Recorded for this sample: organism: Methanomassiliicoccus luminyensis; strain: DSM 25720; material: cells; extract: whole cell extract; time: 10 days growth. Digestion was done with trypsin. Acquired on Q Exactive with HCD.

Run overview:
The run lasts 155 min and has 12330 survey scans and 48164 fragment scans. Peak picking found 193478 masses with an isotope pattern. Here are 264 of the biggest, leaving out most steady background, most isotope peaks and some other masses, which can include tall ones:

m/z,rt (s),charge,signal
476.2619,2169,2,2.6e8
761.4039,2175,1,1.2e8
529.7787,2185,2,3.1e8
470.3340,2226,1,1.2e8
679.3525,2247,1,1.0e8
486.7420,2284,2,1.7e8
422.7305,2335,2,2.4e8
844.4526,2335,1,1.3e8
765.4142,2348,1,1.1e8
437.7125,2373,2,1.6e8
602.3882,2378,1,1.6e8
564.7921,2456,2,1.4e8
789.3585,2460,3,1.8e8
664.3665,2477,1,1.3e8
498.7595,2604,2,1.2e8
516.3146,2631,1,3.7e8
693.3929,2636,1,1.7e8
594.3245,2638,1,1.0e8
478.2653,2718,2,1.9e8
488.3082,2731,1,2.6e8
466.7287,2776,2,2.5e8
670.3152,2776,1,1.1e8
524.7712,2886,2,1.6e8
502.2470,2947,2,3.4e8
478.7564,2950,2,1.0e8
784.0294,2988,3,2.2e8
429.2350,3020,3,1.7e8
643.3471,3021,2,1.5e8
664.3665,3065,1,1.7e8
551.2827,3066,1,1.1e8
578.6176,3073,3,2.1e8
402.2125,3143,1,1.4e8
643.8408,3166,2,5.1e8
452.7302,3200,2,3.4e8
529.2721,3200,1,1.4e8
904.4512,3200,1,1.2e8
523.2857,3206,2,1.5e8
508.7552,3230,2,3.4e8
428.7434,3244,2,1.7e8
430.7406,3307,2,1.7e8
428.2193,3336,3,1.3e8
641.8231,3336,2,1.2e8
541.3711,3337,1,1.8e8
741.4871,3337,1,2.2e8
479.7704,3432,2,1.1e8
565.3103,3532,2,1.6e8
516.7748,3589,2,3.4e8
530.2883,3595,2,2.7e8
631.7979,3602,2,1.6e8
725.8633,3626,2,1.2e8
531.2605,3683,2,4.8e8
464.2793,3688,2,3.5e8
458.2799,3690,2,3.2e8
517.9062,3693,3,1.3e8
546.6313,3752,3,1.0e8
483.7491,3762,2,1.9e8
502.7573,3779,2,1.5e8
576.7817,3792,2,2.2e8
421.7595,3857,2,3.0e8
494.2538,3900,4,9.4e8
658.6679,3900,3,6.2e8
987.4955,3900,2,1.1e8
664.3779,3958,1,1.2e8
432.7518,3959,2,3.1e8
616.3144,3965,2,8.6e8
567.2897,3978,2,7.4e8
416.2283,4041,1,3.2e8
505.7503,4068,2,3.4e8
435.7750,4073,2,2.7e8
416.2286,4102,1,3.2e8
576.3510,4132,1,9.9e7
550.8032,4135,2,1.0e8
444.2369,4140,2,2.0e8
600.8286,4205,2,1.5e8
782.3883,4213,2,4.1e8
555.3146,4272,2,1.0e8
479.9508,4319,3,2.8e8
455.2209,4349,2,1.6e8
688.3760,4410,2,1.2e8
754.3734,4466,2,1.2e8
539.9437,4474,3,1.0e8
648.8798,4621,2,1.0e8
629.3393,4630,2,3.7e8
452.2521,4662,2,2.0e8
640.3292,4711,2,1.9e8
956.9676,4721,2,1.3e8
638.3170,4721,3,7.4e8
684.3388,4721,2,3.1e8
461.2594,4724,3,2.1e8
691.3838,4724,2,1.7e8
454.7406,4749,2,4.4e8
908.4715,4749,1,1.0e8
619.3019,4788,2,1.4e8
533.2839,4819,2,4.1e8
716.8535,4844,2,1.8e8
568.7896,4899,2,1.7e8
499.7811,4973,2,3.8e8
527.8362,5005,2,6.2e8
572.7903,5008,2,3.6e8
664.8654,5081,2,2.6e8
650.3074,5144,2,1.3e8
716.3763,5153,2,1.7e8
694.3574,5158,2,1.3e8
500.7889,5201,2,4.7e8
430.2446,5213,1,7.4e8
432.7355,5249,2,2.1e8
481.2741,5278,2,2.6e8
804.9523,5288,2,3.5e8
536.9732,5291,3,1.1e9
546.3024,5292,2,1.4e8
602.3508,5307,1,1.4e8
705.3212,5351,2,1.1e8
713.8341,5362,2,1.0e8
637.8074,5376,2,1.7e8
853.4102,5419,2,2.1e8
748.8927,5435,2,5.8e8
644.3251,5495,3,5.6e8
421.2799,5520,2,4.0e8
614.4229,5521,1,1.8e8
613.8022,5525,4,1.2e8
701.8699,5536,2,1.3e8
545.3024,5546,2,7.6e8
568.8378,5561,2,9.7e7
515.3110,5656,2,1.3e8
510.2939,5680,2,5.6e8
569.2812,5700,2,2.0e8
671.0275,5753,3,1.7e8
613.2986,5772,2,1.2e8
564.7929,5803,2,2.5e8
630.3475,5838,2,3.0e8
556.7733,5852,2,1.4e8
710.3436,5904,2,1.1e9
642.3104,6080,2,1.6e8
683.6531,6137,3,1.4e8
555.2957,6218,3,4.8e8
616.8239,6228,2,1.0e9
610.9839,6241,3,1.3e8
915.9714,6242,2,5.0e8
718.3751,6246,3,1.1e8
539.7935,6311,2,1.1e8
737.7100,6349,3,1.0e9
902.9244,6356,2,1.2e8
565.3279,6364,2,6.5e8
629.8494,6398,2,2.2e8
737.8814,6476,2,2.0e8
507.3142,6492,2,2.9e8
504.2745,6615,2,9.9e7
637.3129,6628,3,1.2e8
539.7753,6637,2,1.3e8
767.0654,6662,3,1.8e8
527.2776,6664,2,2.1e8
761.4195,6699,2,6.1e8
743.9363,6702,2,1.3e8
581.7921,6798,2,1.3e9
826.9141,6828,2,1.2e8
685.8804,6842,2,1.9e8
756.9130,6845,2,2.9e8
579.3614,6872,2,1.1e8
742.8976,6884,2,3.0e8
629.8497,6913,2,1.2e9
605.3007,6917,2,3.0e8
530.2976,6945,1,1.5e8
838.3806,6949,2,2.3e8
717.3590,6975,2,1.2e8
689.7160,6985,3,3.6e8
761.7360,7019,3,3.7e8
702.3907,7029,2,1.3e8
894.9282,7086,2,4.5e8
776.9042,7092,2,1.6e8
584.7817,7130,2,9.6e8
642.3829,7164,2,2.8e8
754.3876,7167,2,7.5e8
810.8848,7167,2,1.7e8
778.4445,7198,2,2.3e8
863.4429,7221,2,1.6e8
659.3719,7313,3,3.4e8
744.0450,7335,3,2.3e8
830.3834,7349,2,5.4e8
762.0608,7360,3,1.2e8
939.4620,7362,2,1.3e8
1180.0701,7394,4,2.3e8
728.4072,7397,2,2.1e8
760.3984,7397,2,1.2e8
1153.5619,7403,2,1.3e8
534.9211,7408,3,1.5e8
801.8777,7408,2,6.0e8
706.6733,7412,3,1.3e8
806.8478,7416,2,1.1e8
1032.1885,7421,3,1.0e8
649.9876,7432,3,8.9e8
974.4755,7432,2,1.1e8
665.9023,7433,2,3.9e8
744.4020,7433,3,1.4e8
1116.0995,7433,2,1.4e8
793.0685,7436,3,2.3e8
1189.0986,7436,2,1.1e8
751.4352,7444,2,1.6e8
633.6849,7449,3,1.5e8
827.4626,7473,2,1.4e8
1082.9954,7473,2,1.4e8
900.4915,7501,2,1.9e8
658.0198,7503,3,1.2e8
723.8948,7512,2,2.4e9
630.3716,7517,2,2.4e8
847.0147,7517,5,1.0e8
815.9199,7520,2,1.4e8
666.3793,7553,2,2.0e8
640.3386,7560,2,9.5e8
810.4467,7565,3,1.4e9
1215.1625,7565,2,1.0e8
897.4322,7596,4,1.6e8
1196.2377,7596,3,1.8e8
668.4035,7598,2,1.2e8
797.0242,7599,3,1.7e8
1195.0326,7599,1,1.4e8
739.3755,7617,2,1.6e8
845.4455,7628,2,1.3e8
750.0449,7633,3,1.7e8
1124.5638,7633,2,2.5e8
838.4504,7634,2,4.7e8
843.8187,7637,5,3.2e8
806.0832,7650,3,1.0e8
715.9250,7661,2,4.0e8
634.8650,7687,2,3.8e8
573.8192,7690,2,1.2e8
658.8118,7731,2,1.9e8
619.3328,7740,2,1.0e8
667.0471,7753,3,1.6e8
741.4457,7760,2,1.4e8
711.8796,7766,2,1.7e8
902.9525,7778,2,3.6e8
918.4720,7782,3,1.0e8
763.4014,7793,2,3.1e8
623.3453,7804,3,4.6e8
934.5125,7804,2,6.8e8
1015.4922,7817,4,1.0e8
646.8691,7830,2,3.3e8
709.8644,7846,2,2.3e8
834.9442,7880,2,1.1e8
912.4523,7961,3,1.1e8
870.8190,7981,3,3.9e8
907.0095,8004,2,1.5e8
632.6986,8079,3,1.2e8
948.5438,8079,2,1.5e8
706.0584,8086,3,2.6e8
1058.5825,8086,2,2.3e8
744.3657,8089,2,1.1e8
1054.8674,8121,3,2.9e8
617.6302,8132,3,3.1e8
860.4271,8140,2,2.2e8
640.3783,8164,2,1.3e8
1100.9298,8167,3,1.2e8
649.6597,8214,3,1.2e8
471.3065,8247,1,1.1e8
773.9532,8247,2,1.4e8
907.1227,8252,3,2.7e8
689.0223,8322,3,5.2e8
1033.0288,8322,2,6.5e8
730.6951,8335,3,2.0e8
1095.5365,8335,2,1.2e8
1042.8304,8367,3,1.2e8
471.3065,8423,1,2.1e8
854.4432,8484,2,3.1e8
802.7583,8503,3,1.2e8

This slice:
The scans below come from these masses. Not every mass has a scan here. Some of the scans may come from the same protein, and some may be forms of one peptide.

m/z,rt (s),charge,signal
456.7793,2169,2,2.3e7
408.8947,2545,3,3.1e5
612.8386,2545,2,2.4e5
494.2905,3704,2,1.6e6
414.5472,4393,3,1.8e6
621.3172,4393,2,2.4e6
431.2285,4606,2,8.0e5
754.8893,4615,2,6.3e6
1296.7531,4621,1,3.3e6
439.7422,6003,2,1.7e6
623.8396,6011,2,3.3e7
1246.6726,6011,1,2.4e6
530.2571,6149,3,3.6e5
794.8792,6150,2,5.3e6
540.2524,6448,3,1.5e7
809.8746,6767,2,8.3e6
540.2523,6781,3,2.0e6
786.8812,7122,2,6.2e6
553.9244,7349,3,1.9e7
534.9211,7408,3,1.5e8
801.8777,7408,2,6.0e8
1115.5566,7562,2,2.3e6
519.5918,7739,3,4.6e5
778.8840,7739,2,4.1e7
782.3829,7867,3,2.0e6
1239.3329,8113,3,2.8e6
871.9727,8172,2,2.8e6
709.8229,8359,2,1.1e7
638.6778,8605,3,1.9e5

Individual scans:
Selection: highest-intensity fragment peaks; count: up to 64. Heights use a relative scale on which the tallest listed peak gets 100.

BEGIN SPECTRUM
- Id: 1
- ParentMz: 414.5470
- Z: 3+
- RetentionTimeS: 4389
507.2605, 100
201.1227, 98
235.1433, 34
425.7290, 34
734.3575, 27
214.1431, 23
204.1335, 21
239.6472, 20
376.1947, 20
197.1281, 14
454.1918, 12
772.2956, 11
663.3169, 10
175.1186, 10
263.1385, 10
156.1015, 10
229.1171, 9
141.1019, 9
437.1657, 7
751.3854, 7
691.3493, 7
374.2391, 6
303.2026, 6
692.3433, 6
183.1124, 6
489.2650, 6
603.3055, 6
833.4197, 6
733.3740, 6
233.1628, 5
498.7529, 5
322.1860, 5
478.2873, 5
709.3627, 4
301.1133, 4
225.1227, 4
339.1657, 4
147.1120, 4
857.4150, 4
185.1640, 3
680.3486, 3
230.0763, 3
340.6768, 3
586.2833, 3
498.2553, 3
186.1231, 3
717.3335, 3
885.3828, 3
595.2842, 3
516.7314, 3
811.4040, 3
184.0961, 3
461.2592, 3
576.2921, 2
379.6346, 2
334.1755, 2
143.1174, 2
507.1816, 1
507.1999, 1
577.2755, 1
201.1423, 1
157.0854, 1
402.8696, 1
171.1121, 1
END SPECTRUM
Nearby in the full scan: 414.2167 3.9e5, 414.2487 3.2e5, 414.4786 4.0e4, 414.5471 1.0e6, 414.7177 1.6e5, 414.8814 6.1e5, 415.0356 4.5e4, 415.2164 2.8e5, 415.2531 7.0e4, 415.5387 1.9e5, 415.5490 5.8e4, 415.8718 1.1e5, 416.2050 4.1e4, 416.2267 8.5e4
Best match: DIYVASDRFR
Posterior probability: 99%
Labelled peaks: 175.1186 is y1 +R, 322.1860 is y2 +F, 478.2873 is y3 +R, 239.6472 is y3(2+), 680.3486 is y5 +SD, 340.6768 is y5(2+), 751.3854 is y6 +A, 376.1947 is y6(2+), 425.7290 is y7(2+) +V, 507.2605 is y8(2+) +Y, 229.1171 is b2 +DI, 461.2592 is y3-NH3, 576.2921 is y4-NH3, 663.3169 is y5-NH3, 733.3740 is y6-H2O, 734.3575 is y6-NH3, 833.4197 is y7-NH3, 498.2553 is y8-H2O(2+), 201.1227 is a2, 143.1174 is internal-VA-CO, 171.1121 is internal-VA, 235.1433 is internal-YV-CO, 263.1385 is internal-YV, 334.1755 is internal-YVA

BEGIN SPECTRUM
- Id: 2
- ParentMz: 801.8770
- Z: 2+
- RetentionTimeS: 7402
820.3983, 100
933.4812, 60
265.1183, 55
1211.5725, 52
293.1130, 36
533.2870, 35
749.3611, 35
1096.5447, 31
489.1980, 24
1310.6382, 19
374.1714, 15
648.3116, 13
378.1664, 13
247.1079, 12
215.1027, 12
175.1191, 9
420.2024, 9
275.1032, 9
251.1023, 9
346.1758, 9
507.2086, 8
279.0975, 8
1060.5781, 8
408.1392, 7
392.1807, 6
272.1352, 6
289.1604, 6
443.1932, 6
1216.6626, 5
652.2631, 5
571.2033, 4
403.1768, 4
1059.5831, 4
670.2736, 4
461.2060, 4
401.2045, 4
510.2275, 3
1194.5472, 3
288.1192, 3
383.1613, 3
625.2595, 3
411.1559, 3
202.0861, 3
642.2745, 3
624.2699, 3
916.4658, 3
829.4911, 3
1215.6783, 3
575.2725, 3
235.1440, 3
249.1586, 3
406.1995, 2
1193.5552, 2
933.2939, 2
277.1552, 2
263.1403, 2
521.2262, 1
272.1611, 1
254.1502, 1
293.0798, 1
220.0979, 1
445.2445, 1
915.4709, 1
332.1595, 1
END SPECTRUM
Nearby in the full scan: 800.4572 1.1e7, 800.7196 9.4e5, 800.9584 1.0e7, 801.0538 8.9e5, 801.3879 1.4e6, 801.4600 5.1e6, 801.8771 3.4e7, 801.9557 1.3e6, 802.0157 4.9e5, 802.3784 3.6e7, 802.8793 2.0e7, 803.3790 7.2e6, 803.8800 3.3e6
Best match: unassigned

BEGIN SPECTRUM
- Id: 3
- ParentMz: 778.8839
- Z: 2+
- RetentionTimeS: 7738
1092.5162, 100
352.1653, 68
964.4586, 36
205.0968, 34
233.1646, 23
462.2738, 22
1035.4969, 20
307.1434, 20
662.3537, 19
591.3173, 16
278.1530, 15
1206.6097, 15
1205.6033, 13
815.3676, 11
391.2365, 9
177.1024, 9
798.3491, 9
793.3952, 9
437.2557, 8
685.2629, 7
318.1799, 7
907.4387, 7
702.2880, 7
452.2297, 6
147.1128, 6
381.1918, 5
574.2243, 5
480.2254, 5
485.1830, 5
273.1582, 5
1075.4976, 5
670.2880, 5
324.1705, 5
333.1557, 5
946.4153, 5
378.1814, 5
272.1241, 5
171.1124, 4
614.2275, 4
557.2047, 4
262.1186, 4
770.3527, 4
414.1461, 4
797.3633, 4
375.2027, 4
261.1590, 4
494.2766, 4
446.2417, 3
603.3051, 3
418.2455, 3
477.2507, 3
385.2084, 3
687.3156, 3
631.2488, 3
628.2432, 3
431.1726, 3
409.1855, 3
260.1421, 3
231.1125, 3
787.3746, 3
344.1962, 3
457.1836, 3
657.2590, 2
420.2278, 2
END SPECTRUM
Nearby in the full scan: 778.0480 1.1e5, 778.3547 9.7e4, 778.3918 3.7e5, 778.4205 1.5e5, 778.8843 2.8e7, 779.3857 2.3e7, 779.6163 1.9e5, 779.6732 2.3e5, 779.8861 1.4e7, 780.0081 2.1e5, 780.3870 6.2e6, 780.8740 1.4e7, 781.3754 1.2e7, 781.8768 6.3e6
Best match: FGFIGAGNMAEALMK
Posterior probability: 99%
Labelled peaks: 147.1128 is y1 +K, 278.1530 is y2 +M, 391.2365 is y3 +L, 462.2738 is y4 +A, 591.3173 is y5 +E, 662.3537 is y6 +A, 793.3952 is y7 +M, 907.4387 is y8 +N, 964.4586 is y9 +G, 1035.4969 is y10 +A, 1092.5162 is y11 +G, 1205.6033 is y12 +I, 603.3051 is y12(2+), 205.0968 is b2 +FG, 352.1653 is b3 +F, 260.1421 is y2-H2O, 1075.4976 is y11-NH3, 177.1024 is a2, 324.1705 is a3, 171.1124 is internal-IG, 233.1646 is internal-FI-CO, 261.1590 is internal-FI, 272.1241 is internal-AEA, 318.1799 is internal-GFI, 375.2027 is internal-GFIG, 385.2084 is internal-AEAL, 1206.6097 is y12 iso1

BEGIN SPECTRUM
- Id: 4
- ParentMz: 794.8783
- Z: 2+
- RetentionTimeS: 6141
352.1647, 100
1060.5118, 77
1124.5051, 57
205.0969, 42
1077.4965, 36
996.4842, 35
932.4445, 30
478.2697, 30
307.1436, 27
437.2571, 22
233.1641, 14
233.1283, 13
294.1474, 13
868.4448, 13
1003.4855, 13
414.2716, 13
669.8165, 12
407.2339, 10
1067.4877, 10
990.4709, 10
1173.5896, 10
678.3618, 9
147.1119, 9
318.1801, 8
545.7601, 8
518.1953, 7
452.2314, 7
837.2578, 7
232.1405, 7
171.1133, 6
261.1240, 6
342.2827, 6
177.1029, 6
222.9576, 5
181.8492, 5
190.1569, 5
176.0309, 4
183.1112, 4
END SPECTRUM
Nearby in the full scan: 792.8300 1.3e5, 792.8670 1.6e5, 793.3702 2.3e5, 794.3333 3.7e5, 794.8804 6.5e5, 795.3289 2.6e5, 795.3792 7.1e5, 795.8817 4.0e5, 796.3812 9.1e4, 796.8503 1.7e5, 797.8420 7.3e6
Relative to scan 3, this peptide measures about 31.99 Da heavier. The peaks in common include scan 3's b2, b3 and y1. Shifted by that mass: that scan's y10 to 1067.4877, y11 to 1124.5051.
Best match: FGFIGAGNM(+15.99)AEALM(+15.99)K
Posterior probability: 99%
Labelled peaks: 147.1119 is y1 +K, 294.1474 is y2 +M(+15.99), 407.2339 is y3 +L, 478.2697 is y4 +A, 1067.4877 is y10, 1124.5051 is y11 +G, 205.0969 is b2 +FG, 352.1647 is b3 +F, 414.2716 is y4-CH4SO, 932.4445 is y9-CH4SO, 1003.4855 is y10-CH4SO, 1060.5118 is y11-CH4SO, 1173.5896 is y12-CH4SO, 177.1029 is a2, 171.1133 is internal-IG, 261.1240 is internal-LM(+15.99), 318.1801 is internal-GFI

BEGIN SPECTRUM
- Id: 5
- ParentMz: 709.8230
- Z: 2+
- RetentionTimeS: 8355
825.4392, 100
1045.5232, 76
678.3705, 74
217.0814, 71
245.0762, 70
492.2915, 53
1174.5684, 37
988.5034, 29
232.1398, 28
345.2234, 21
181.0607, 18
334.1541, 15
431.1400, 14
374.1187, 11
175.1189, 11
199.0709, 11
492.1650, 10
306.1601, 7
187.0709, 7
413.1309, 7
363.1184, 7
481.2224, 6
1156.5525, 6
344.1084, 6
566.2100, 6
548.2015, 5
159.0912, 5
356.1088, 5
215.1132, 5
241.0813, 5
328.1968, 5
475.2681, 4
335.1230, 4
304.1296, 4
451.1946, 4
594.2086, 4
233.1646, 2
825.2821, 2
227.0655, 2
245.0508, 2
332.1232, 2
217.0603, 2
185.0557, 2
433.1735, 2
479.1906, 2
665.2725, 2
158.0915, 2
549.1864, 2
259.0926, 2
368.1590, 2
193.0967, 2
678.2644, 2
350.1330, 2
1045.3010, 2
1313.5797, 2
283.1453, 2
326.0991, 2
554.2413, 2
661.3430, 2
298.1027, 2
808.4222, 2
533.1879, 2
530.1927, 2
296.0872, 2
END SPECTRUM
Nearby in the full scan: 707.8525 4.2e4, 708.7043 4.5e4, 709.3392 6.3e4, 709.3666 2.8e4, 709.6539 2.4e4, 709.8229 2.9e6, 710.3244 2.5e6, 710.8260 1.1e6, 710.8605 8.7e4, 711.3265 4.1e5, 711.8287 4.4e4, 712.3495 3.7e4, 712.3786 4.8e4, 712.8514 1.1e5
Best match: not identified

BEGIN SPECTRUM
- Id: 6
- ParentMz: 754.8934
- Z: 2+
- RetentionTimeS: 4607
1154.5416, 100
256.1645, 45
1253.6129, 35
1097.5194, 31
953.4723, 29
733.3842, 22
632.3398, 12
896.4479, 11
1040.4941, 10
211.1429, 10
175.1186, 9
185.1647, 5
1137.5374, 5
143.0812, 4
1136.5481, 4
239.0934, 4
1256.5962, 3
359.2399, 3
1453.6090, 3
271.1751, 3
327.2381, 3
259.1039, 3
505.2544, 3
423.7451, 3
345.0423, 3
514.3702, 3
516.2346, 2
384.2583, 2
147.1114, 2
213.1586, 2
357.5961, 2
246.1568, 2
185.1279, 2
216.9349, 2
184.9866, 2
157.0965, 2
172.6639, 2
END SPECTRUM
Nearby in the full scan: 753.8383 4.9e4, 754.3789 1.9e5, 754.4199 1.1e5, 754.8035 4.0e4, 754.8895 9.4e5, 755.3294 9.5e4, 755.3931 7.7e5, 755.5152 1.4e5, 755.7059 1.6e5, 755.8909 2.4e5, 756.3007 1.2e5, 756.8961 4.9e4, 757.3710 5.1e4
Best match: AAIVGGSGYTGSELAR
Posterior probability: 90%
Labelled peaks: 175.1186 is y1 +R, 246.1568 is y2 +A, 359.2399 is y3 +L, 632.3398 is y6 +GSE, 733.3842 is y7 +T, 896.4479 is y8 +Y, 953.4723 is y9 +G, 1040.4941 is y10 +S, 1097.5194 is y11 +G, 1154.5416 is y12 +G, 1253.6129 is y13 +V, 143.0812 is b2 +AA, 256.1645 is b3 +I, 157.0965 is internal-VG, 185.1279 is internal-AI, 185.1647 is internal-IV-CO, 213.1586 is internal-IV, 259.1039 is internal-GGSG

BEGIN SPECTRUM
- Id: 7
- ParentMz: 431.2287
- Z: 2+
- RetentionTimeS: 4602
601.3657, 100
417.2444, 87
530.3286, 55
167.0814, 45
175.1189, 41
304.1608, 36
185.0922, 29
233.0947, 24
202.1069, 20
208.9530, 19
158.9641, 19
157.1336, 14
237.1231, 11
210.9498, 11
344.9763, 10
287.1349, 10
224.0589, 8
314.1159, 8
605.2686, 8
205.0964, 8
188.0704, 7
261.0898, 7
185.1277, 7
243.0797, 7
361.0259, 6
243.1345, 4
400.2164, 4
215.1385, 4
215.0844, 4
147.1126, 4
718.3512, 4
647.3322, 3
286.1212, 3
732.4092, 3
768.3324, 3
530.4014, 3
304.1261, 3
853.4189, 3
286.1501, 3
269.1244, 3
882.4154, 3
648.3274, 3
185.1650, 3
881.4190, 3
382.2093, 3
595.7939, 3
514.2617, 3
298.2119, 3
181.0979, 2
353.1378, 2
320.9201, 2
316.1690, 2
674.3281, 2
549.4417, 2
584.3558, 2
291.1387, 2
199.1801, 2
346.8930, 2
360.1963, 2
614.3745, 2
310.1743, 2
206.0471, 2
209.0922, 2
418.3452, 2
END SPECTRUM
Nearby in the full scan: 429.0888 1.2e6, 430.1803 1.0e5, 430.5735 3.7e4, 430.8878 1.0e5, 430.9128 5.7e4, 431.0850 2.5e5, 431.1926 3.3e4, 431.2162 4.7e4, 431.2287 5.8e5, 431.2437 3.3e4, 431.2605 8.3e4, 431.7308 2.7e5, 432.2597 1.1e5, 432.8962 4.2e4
Best match: EMALIER
Posterior probability: 99%
Labelled peaks: 175.1189 is y1 +R, 304.1608 is y2 +E, 417.2444 is y3 +I, 530.3286 is y4 +L, 601.3657 is y5 +A, 732.4092 is y6 +M, 261.0898 is b2 +EM, 286.1501 is y2-H2O, 287.1349 is y2-NH3, 400.2164 is y3-NH3, 243.0797 is b2-H2O, 314.1159 is b3-H2O, 233.0947 is a2, 157.1336 is internal-AL-CO, 185.1277 is internal-AL, 215.1385 is internal-IE-CO, 243.1345 is internal-IE, 298.2119 is internal-ALI, 316.1690 is internal-MAL

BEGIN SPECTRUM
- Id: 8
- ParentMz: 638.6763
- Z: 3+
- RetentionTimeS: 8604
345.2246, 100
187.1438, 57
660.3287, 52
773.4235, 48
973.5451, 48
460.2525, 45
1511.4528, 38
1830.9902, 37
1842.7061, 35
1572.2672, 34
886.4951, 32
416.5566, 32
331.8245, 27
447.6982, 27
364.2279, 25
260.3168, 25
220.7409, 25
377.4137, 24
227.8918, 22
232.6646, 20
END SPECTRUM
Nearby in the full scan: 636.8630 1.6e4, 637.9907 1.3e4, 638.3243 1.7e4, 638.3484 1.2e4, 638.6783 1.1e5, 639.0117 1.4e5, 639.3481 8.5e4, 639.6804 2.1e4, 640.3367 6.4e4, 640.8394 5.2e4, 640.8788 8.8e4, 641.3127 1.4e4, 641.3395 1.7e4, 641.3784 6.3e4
Best match: unknown

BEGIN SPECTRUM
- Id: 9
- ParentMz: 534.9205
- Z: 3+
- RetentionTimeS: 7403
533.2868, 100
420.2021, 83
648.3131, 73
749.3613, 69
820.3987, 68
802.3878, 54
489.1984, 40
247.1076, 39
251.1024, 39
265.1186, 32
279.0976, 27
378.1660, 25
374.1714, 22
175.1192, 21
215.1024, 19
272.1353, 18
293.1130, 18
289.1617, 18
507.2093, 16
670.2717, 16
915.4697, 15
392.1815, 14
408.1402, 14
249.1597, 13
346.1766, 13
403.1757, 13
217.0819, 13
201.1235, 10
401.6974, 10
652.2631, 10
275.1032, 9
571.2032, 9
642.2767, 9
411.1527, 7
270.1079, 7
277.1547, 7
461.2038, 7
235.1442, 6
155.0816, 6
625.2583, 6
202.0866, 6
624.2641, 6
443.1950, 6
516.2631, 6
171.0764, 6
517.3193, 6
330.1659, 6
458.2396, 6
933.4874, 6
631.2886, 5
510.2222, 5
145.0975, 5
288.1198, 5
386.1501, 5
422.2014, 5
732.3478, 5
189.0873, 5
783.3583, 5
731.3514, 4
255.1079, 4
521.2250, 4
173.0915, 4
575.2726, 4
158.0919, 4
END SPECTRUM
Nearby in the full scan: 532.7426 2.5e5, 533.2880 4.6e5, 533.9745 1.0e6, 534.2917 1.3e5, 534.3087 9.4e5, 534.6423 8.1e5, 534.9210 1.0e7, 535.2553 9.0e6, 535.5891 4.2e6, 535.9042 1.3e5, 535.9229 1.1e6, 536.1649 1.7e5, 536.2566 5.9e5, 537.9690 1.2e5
Best match: no confident match

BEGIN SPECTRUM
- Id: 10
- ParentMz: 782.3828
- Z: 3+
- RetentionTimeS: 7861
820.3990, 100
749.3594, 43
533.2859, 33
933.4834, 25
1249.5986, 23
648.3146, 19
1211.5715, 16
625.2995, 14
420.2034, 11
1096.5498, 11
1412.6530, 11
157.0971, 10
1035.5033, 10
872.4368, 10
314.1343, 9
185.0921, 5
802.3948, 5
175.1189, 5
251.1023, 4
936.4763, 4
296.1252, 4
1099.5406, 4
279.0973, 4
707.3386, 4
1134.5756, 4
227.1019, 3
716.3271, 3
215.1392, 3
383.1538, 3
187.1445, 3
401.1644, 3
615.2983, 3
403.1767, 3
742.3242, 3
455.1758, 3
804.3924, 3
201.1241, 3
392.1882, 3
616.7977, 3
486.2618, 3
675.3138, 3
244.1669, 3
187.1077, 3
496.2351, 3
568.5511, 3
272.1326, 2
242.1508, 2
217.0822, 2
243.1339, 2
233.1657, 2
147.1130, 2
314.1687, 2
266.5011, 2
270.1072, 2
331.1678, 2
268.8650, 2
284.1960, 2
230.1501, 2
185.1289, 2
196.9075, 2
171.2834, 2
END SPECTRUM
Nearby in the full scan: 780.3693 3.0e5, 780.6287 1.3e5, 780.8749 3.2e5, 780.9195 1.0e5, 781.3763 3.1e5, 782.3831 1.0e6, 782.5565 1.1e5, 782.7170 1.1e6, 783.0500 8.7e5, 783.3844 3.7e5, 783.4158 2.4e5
Best match: unknown

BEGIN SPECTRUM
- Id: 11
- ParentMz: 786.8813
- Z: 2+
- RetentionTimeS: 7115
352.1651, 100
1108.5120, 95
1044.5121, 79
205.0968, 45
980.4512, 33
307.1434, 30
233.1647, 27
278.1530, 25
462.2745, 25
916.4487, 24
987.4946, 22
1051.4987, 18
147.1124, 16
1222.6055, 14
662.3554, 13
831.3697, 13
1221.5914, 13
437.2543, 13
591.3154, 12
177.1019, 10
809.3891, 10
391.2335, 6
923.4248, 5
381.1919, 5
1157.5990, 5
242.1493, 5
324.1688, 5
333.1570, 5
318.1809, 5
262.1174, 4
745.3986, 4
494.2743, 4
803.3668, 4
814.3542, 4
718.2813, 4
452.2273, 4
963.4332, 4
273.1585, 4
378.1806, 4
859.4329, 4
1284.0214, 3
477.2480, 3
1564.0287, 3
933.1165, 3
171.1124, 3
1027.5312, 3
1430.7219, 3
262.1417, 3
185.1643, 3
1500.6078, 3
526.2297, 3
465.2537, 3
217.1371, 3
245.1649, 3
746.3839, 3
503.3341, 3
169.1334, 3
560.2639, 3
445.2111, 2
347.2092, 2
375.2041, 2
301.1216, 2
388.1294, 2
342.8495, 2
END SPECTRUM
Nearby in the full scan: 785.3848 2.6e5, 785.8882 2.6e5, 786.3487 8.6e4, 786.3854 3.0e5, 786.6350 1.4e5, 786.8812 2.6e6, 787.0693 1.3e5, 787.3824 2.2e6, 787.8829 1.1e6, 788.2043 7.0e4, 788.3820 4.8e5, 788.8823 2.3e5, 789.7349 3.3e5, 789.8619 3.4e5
Against scan 4, the neutral mass is about 15.99 Da lighter. Shared peaks include scan 4's b2, b3 and y1. Moved by the same mass: scan 4's y2 to 278.1530, y3 to 391.2335, y4 to 462.2745, y10 to 1051.4987, y11 to 1108.5120.
Best match: FGFIGAGNM(+15.99)AEALMK
Posterior probability: 99%
Labelled peaks: 147.1124 is y1 +K, 278.1530 is y2 +M, 391.2335 is y3 +L, 462.2745 is y4 +A, 591.3154 is y5 +E, 662.3554 is y6 +A, 809.3891 is y7 +M(+15.99), 923.4248 is y8 +N, 980.4512 is y9 +G, 1051.4987 is y10 +A, 1108.5120 is y11 +G, 1221.5914 is y12 +I, 205.0968 is b2 +FG, 352.1651 is b3 +F, 465.2537 is b4 +I, 859.4329 is y8-CH4SO, 916.4487 is y9-CH4SO, 963.4332 is y9-NH3, 987.4946 is y10-CH4SO, 1044.5121 is y11-CH4SO, 1157.5990 is y12-CH4SO, 177.1019 is a2, 324.1688 is a3, 437.2543 is a4, 171.1124 is internal-IG, 242.1493 is internal-IGA, 318.1809 is internal-GFI, 375.2041 is internal-GFIG, 445.2111 is internal-EALM, 1222.6055 is y12 iso1

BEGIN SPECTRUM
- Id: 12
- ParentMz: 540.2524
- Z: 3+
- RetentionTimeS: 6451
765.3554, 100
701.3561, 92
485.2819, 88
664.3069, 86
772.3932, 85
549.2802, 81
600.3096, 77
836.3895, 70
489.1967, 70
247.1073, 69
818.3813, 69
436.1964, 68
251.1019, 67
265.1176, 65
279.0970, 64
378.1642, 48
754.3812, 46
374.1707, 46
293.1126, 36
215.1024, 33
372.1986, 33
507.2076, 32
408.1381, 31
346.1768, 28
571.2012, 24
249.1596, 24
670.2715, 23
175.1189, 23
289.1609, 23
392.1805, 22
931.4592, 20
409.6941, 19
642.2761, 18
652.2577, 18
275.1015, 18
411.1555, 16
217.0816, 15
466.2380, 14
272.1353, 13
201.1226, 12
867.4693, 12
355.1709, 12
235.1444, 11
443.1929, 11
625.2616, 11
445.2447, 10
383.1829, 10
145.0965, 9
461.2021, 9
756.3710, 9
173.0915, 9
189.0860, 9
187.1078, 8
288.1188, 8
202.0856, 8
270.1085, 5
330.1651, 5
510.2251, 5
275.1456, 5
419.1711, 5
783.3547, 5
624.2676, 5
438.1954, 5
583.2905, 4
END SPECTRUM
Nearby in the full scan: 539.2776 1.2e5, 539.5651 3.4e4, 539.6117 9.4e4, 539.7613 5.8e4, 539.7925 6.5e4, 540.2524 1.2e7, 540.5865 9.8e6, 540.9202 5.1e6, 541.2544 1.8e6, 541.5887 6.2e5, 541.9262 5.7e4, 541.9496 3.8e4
Best match: unassigned

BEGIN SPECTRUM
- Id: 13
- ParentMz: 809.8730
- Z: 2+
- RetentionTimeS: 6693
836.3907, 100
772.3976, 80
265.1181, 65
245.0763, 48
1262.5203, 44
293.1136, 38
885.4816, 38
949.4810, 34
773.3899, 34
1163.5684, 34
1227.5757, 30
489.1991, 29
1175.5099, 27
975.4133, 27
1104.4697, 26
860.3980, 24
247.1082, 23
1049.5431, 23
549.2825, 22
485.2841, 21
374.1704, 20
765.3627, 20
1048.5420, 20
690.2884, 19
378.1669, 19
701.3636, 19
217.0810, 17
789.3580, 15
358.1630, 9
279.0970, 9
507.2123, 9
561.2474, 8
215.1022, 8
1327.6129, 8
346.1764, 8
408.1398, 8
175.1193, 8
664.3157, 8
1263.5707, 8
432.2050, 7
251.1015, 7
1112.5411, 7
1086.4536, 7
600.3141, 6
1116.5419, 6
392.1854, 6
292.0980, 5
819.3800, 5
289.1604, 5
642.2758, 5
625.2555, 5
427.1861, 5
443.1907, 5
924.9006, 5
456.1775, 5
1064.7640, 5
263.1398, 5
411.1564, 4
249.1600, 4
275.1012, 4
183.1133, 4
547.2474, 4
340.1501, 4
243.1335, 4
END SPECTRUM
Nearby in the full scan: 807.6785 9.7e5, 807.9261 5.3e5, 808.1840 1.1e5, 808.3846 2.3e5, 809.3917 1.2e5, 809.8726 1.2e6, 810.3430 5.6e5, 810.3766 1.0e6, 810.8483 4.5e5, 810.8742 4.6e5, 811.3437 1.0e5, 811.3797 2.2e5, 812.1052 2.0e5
Best match: no peptide assigned

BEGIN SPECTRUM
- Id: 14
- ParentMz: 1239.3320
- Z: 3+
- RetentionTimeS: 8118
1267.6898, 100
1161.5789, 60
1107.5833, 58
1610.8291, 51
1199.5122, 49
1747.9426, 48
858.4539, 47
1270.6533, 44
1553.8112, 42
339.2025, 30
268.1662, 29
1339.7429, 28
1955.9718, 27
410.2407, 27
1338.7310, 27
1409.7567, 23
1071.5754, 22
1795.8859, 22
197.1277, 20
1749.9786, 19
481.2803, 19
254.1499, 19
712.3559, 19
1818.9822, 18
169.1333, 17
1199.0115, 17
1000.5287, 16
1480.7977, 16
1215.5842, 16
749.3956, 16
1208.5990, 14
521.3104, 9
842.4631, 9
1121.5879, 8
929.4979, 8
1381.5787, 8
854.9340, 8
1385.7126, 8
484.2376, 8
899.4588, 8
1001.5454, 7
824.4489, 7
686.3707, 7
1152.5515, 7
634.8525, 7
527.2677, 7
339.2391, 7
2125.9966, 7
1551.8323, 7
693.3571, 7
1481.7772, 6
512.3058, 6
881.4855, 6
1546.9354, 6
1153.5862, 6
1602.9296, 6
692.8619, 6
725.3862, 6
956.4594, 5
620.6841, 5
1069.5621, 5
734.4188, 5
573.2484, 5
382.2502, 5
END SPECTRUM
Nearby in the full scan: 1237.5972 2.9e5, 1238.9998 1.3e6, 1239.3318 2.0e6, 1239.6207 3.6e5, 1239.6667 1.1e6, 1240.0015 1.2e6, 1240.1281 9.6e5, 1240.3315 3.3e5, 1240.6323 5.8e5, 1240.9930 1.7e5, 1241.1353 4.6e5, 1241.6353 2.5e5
Best match: unassigned

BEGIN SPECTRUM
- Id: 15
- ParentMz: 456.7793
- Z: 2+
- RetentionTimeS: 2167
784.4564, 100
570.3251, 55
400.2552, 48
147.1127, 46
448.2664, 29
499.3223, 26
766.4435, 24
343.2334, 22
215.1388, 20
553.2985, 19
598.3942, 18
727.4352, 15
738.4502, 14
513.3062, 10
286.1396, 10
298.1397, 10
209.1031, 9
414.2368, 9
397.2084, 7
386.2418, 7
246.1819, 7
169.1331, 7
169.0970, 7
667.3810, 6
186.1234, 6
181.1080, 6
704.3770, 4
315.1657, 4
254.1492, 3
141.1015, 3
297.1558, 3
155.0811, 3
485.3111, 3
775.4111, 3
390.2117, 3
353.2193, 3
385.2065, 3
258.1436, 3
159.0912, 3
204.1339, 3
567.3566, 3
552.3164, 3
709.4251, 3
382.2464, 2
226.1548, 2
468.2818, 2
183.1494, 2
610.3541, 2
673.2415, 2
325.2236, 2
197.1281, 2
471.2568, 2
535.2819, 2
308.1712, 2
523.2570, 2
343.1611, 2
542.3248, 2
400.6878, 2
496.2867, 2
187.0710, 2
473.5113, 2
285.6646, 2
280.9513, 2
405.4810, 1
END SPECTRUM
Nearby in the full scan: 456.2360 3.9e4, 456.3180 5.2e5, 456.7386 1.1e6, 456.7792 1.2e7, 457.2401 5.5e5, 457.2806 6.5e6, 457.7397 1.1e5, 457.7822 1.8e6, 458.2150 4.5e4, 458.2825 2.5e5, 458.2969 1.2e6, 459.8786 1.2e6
Best match: KGDIVGPVK
Posterior probability: 50%
Alternative assignments: KGDVIGPVK, 25%
The order of two neighbouring residues is in doubt.
Labelled peaks, taking the likeliest candidate: 147.1127 is y1 +K, 246.1819 is y2 +V, 343.2334 is y3 +P, 400.2552 is y4 +G, 499.3223 is y5 +V, 727.4352 is y7 +DI, 784.4564 is y8 +G, 186.1234 is b2 +KG, 414.2368 is b4 +DI, 513.3062 is b5 +V, 570.3251 is b6 +G, 285.6646 is b6(2+), 667.3810 is b7 +P, 766.4435 is b8 +V, 325.2236 is y3-H2O, 382.2464 is y4-H2O, 709.4251 is y7-H2O, 169.0970 is b2-NH3, 397.2084 is b4-NH3, 552.3164 is b6-H2O, 553.2985 is b6-NH3, 386.2418 is a4, 485.3111 is a5, 738.4502 is a8, 448.2664 is prec-NH3(2+), 155.0811 is internal-GP, 169.1331 is internal-PV-CO, 197.1281 is internal-PV, 254.1492 is internal-VGP, 286.1396 is internal-GDI, 353.2193 is internal-VGPV, 385.2065 is internal-GDIV

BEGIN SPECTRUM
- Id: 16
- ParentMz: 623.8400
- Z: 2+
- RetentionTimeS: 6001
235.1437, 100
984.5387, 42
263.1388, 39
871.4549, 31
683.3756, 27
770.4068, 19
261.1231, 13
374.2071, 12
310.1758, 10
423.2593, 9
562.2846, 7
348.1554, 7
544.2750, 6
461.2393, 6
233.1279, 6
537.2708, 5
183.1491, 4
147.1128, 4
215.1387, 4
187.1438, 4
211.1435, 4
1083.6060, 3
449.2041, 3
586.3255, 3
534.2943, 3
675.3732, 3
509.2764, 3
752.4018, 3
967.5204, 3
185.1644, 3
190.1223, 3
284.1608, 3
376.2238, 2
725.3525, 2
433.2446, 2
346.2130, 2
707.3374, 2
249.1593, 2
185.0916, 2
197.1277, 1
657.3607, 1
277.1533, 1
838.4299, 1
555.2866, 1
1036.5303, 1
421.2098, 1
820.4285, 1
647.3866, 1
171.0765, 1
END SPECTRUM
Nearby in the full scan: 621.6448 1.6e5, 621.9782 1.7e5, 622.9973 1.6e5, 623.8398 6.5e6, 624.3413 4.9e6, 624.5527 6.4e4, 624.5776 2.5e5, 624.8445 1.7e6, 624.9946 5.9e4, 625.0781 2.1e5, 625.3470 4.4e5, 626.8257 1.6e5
Best match: YVITSPYLYK
Posterior probability: 99%
Labelled peaks: 147.1128 is y1 +K, 310.1758 is y2 +Y, 423.2593 is y3 +L, 586.3255 is y4 +Y, 683.3756 is y5 +P, 770.4068 is y6 +S, 871.4549 is y7 +T, 984.5387 is y8 +I, 1083.6060 is y9 +V, 263.1388 is b2 +YV, 376.2238 is b3 +I, 752.4018 is y6-H2O, 967.5204 is y8-NH3, 235.1437 is a2, 185.0916 is internal-SP, 187.1438 is internal-IT-CO, 197.1277 is internal-IT-H2O, 215.1387 is internal-IT, 233.1279 is internal-PY-CO, 249.1593 is internal-YL-CO, 261.1231 is internal-PY, 277.1533 is internal-YL, 348.1554 is internal-SPY, 374.2071 is internal-PYL, 449.2041 is internal-TSPY, 461.2393 is internal-SPYL, 537.2708 is internal-PYLY

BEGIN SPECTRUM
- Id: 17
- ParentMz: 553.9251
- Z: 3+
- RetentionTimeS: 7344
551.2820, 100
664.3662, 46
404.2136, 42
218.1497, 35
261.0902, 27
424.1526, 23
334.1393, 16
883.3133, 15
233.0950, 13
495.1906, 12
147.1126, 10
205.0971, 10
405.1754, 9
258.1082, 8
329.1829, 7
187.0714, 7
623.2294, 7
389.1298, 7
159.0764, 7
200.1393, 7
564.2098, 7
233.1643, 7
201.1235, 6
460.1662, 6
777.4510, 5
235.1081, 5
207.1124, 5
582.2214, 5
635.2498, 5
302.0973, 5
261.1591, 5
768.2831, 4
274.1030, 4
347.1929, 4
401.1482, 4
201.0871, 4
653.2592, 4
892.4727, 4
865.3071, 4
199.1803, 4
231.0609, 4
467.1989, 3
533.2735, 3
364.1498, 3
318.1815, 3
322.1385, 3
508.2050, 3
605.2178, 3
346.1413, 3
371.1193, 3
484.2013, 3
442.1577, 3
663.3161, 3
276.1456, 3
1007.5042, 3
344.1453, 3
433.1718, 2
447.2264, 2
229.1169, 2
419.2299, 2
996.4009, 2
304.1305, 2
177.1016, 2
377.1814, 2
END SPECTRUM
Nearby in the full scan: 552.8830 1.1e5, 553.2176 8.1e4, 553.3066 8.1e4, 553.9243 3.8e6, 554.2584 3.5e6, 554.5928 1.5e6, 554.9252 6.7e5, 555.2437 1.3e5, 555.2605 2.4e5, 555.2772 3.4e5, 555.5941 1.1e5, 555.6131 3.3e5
Best match: no peptide assigned

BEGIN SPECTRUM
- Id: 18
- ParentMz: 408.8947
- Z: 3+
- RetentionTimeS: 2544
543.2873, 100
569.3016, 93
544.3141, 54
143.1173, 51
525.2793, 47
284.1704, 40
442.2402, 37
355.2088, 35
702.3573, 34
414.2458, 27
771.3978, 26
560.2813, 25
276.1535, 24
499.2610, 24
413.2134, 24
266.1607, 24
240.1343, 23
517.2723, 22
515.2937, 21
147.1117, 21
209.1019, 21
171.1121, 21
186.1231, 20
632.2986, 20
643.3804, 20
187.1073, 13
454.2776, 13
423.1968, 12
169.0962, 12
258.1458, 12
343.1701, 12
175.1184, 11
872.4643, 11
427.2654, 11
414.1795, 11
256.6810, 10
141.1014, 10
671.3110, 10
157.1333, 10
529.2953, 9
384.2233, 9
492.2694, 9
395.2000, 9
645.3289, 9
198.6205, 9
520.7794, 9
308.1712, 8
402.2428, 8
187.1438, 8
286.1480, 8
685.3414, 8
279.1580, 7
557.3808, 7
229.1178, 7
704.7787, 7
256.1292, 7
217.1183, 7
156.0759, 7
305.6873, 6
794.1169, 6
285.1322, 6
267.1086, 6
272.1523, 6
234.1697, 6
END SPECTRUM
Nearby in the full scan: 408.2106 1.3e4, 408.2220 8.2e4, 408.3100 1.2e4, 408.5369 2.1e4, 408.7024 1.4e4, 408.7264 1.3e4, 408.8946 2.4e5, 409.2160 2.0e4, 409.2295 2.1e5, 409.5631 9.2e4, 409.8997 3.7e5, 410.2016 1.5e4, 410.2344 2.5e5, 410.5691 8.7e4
Best match: ERGVTIDVAHK
Posterior probability: 99%
Labelled peaks: 147.1117 is y1 +K, 284.1704 is y2 +H, 355.2088 is y3 +A, 454.2776 is y4 +V, 569.3016 is y5 +D, 286.1480 is b2 +ER, 343.1701 is b3 +G, 442.2402 is b4 +V, 543.2873 is b5 +T, 272.1523 is b5(2+), 771.3978 is b7 +ID, 266.1607 is y2-H2O, 276.1535 is y5-H2O(2+), 525.2793 is b5-H2O, 414.2458 is a4, 515.2937 is a5, 240.1343 is internal-GVT-H2O, 258.1458 is internal-GVT, 308.1712 is internal-VAH, 423.1968 is internal-DVAH

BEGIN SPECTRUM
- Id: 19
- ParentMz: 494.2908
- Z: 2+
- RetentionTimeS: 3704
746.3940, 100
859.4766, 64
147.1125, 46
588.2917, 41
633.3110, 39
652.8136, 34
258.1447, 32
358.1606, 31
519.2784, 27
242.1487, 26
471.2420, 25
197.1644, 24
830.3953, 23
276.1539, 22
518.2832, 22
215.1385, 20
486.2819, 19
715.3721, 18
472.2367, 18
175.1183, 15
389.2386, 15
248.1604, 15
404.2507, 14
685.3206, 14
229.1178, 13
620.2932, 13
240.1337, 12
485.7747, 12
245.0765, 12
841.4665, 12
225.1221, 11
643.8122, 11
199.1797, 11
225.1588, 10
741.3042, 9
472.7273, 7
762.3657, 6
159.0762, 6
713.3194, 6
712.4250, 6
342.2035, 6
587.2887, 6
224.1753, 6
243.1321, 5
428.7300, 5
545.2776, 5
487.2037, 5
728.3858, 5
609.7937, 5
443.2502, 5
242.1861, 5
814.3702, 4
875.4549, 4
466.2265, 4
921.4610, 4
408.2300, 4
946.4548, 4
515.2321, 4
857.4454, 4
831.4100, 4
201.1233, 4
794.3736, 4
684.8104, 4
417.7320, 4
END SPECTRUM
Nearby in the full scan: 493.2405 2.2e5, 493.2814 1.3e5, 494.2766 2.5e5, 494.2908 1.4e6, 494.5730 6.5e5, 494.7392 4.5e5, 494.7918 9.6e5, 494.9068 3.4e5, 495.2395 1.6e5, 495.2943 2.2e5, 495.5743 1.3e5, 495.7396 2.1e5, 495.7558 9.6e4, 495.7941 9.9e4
Best match: KLLDEIEK
Posterior probability: 99%
Labelled peaks: 147.1125 is y1 +K, 276.1539 is y2 +E, 389.2386 is y3 +I, 518.2832 is y4 +E, 633.3110 is y5 +D, 746.3940 is y6 +L, 859.4766 is y7 +L, 242.1861 is b2 +KL, 712.4250 is b6, 841.4665 is b7 +E, 258.1447 is y2-H2O, 728.3858 is y6-H2O, 224.1753 is b2-H2O, 225.1588 is b2-NH3, 485.7747 is prec-NH3(2+), 201.1233 is internal-LD-CO, 215.1385 is internal-EI-CO, 225.1221 is internal-EI-H2O, 229.1178 is internal-LD, 243.1321 is internal-EI, 245.0765 is internal-DE, 342.2035 is internal-LLD, 358.1606 is internal-LDE, 471.2420 is internal-LLDE, 487.2037 is internal-DEIE

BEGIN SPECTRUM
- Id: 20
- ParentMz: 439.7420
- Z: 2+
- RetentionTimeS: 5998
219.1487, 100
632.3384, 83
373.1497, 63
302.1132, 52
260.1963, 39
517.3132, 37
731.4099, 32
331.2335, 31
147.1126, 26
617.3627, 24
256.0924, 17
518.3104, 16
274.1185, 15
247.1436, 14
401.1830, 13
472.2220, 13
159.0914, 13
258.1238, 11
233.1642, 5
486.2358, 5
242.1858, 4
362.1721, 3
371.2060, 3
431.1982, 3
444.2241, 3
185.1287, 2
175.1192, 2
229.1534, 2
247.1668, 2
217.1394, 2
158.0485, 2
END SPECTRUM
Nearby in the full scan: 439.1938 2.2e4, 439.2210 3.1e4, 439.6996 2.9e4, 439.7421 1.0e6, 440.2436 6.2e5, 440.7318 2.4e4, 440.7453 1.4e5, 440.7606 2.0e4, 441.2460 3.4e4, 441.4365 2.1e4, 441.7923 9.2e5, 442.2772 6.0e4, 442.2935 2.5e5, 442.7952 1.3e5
Best match: FVDWALK
Posterior probability: 99%
Labelled peaks: 147.1126 is y1 +K, 260.1963 is y2 +L, 331.2335 is y3 +A, 517.3132 is y4 +W, 632.3384 is y5 +D, 731.4099 is y6 +V, 247.1436 is b2 +FV, 362.1721 is b3 +D, 242.1858 is y2-H2O, 219.1487 is a2, 185.1287 is internal-AL, 258.1238 is internal-WA, 274.1185 is internal-DW-CO, 302.1132 is internal-DW, 371.2060 is internal-WAL, 373.1497 is internal-DWA, 401.1830 is internal-VDW, 472.2220 is internal-VDWA, 486.2358 is internal-DWAL, 159.0914 is imm. W

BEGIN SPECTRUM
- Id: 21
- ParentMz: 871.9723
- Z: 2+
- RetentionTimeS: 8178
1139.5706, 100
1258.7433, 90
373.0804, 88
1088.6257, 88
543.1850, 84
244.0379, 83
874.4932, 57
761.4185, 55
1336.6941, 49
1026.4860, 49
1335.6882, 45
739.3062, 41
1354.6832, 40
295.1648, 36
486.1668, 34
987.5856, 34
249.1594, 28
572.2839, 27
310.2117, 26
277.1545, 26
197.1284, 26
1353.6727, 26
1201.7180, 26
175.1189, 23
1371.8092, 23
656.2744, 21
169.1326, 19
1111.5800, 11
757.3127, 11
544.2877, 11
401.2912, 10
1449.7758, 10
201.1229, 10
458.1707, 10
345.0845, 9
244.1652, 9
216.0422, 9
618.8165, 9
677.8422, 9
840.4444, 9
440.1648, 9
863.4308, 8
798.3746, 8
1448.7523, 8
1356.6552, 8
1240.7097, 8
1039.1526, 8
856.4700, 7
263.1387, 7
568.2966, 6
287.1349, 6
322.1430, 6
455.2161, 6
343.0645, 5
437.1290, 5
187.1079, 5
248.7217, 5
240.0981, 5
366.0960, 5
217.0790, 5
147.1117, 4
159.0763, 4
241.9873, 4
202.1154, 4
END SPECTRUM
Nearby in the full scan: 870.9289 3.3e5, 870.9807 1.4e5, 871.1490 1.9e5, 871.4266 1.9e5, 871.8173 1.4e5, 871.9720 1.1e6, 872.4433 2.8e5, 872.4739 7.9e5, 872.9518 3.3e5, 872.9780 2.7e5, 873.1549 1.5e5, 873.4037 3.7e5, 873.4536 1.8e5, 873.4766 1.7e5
Best match: unknown

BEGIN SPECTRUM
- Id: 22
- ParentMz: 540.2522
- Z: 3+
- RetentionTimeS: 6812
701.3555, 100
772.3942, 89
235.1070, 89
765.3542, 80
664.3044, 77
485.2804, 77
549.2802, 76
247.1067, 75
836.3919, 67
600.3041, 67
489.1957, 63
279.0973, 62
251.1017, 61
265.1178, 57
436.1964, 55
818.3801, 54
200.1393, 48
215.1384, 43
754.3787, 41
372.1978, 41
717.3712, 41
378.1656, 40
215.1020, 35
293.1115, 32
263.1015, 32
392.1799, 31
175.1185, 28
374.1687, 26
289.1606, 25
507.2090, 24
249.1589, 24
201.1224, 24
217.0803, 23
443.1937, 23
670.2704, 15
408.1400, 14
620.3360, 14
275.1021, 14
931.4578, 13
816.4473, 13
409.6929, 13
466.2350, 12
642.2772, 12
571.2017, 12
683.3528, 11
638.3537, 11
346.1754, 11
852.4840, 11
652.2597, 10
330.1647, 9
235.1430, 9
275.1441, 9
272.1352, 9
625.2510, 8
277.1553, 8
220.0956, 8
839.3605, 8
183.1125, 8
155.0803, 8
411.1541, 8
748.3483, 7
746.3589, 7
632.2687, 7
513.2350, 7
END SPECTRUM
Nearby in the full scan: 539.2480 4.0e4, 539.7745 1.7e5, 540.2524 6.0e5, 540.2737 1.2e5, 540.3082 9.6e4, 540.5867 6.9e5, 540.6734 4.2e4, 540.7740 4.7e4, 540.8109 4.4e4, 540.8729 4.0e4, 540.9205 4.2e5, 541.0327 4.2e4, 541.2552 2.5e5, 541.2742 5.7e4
Best match: unassigned

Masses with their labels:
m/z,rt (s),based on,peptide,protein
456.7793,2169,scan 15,KGDIVGPVK (uncertain),-
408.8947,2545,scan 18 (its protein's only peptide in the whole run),ERGVTIDVAHK,tuf (rests on one peptide)
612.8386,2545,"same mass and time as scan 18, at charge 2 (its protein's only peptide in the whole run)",ERGVTIDVAHK,tuf (rests on one peptide)
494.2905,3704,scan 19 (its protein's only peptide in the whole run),KLLDEIEK,atpD (rests on one peptide)
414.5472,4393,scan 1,DIYVASDRFR,Methanol:corrinoid methyltransferase (R9T7T1)
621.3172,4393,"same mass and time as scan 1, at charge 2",DIYVASDRFR,Methanol:corrinoid methyltransferase (R9T7T1)
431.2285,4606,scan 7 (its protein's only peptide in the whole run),EMALIER,Uncharacterized protein (A0A8T5CB85) (rests on one peptide)
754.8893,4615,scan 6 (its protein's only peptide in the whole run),AAIVGGSGYTGSELAR,argC (rests on one peptide)
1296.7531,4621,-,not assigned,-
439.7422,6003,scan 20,FVDWALK,Methanol:corrinoid methyltransferase (R9T7T1)
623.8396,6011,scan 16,YVITSPYLYK,acetate--CoA ligase (R9T891)
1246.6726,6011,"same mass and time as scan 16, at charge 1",YVITSPYLYK,acetate--CoA ligase (R9T891)
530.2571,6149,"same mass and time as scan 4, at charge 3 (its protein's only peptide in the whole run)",FGFIGAGNM(+15.99)AEALM(+15.99)K,proC (rests on one peptide)
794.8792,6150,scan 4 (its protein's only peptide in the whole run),FGFIGAGNM(+15.99)AEALM(+15.99)K,proC (rests on one peptide)
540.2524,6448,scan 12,not assigned,-
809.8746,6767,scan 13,not assigned,-
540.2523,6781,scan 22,not assigned,-
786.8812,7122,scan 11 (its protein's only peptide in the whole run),FGFIGAGNM(+15.99)AEALMK,proC (rests on one peptide)
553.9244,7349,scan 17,not assigned,-
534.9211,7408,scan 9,not assigned,-
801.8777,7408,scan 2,not assigned,-
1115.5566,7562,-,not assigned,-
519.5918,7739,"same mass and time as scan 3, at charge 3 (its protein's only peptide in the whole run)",FGFIGAGNMAEALMK,proC (rests on one peptide)
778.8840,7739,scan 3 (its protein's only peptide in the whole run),FGFIGAGNMAEALMK,proC (rests on one peptide)
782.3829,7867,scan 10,not assigned,-
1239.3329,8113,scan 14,not assigned,-
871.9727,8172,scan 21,not assigned,-
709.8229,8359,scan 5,not assigned,-
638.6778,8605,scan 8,not assigned,-

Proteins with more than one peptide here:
- Scans 1 and 20: 2 peptides of Methanol:corrinoid methyltransferase (MMINT_02820, R9T7T1, Methanomassiliicoccus intestinalis). These scans cover residues 360-369 and 446-452 of its 467 residues.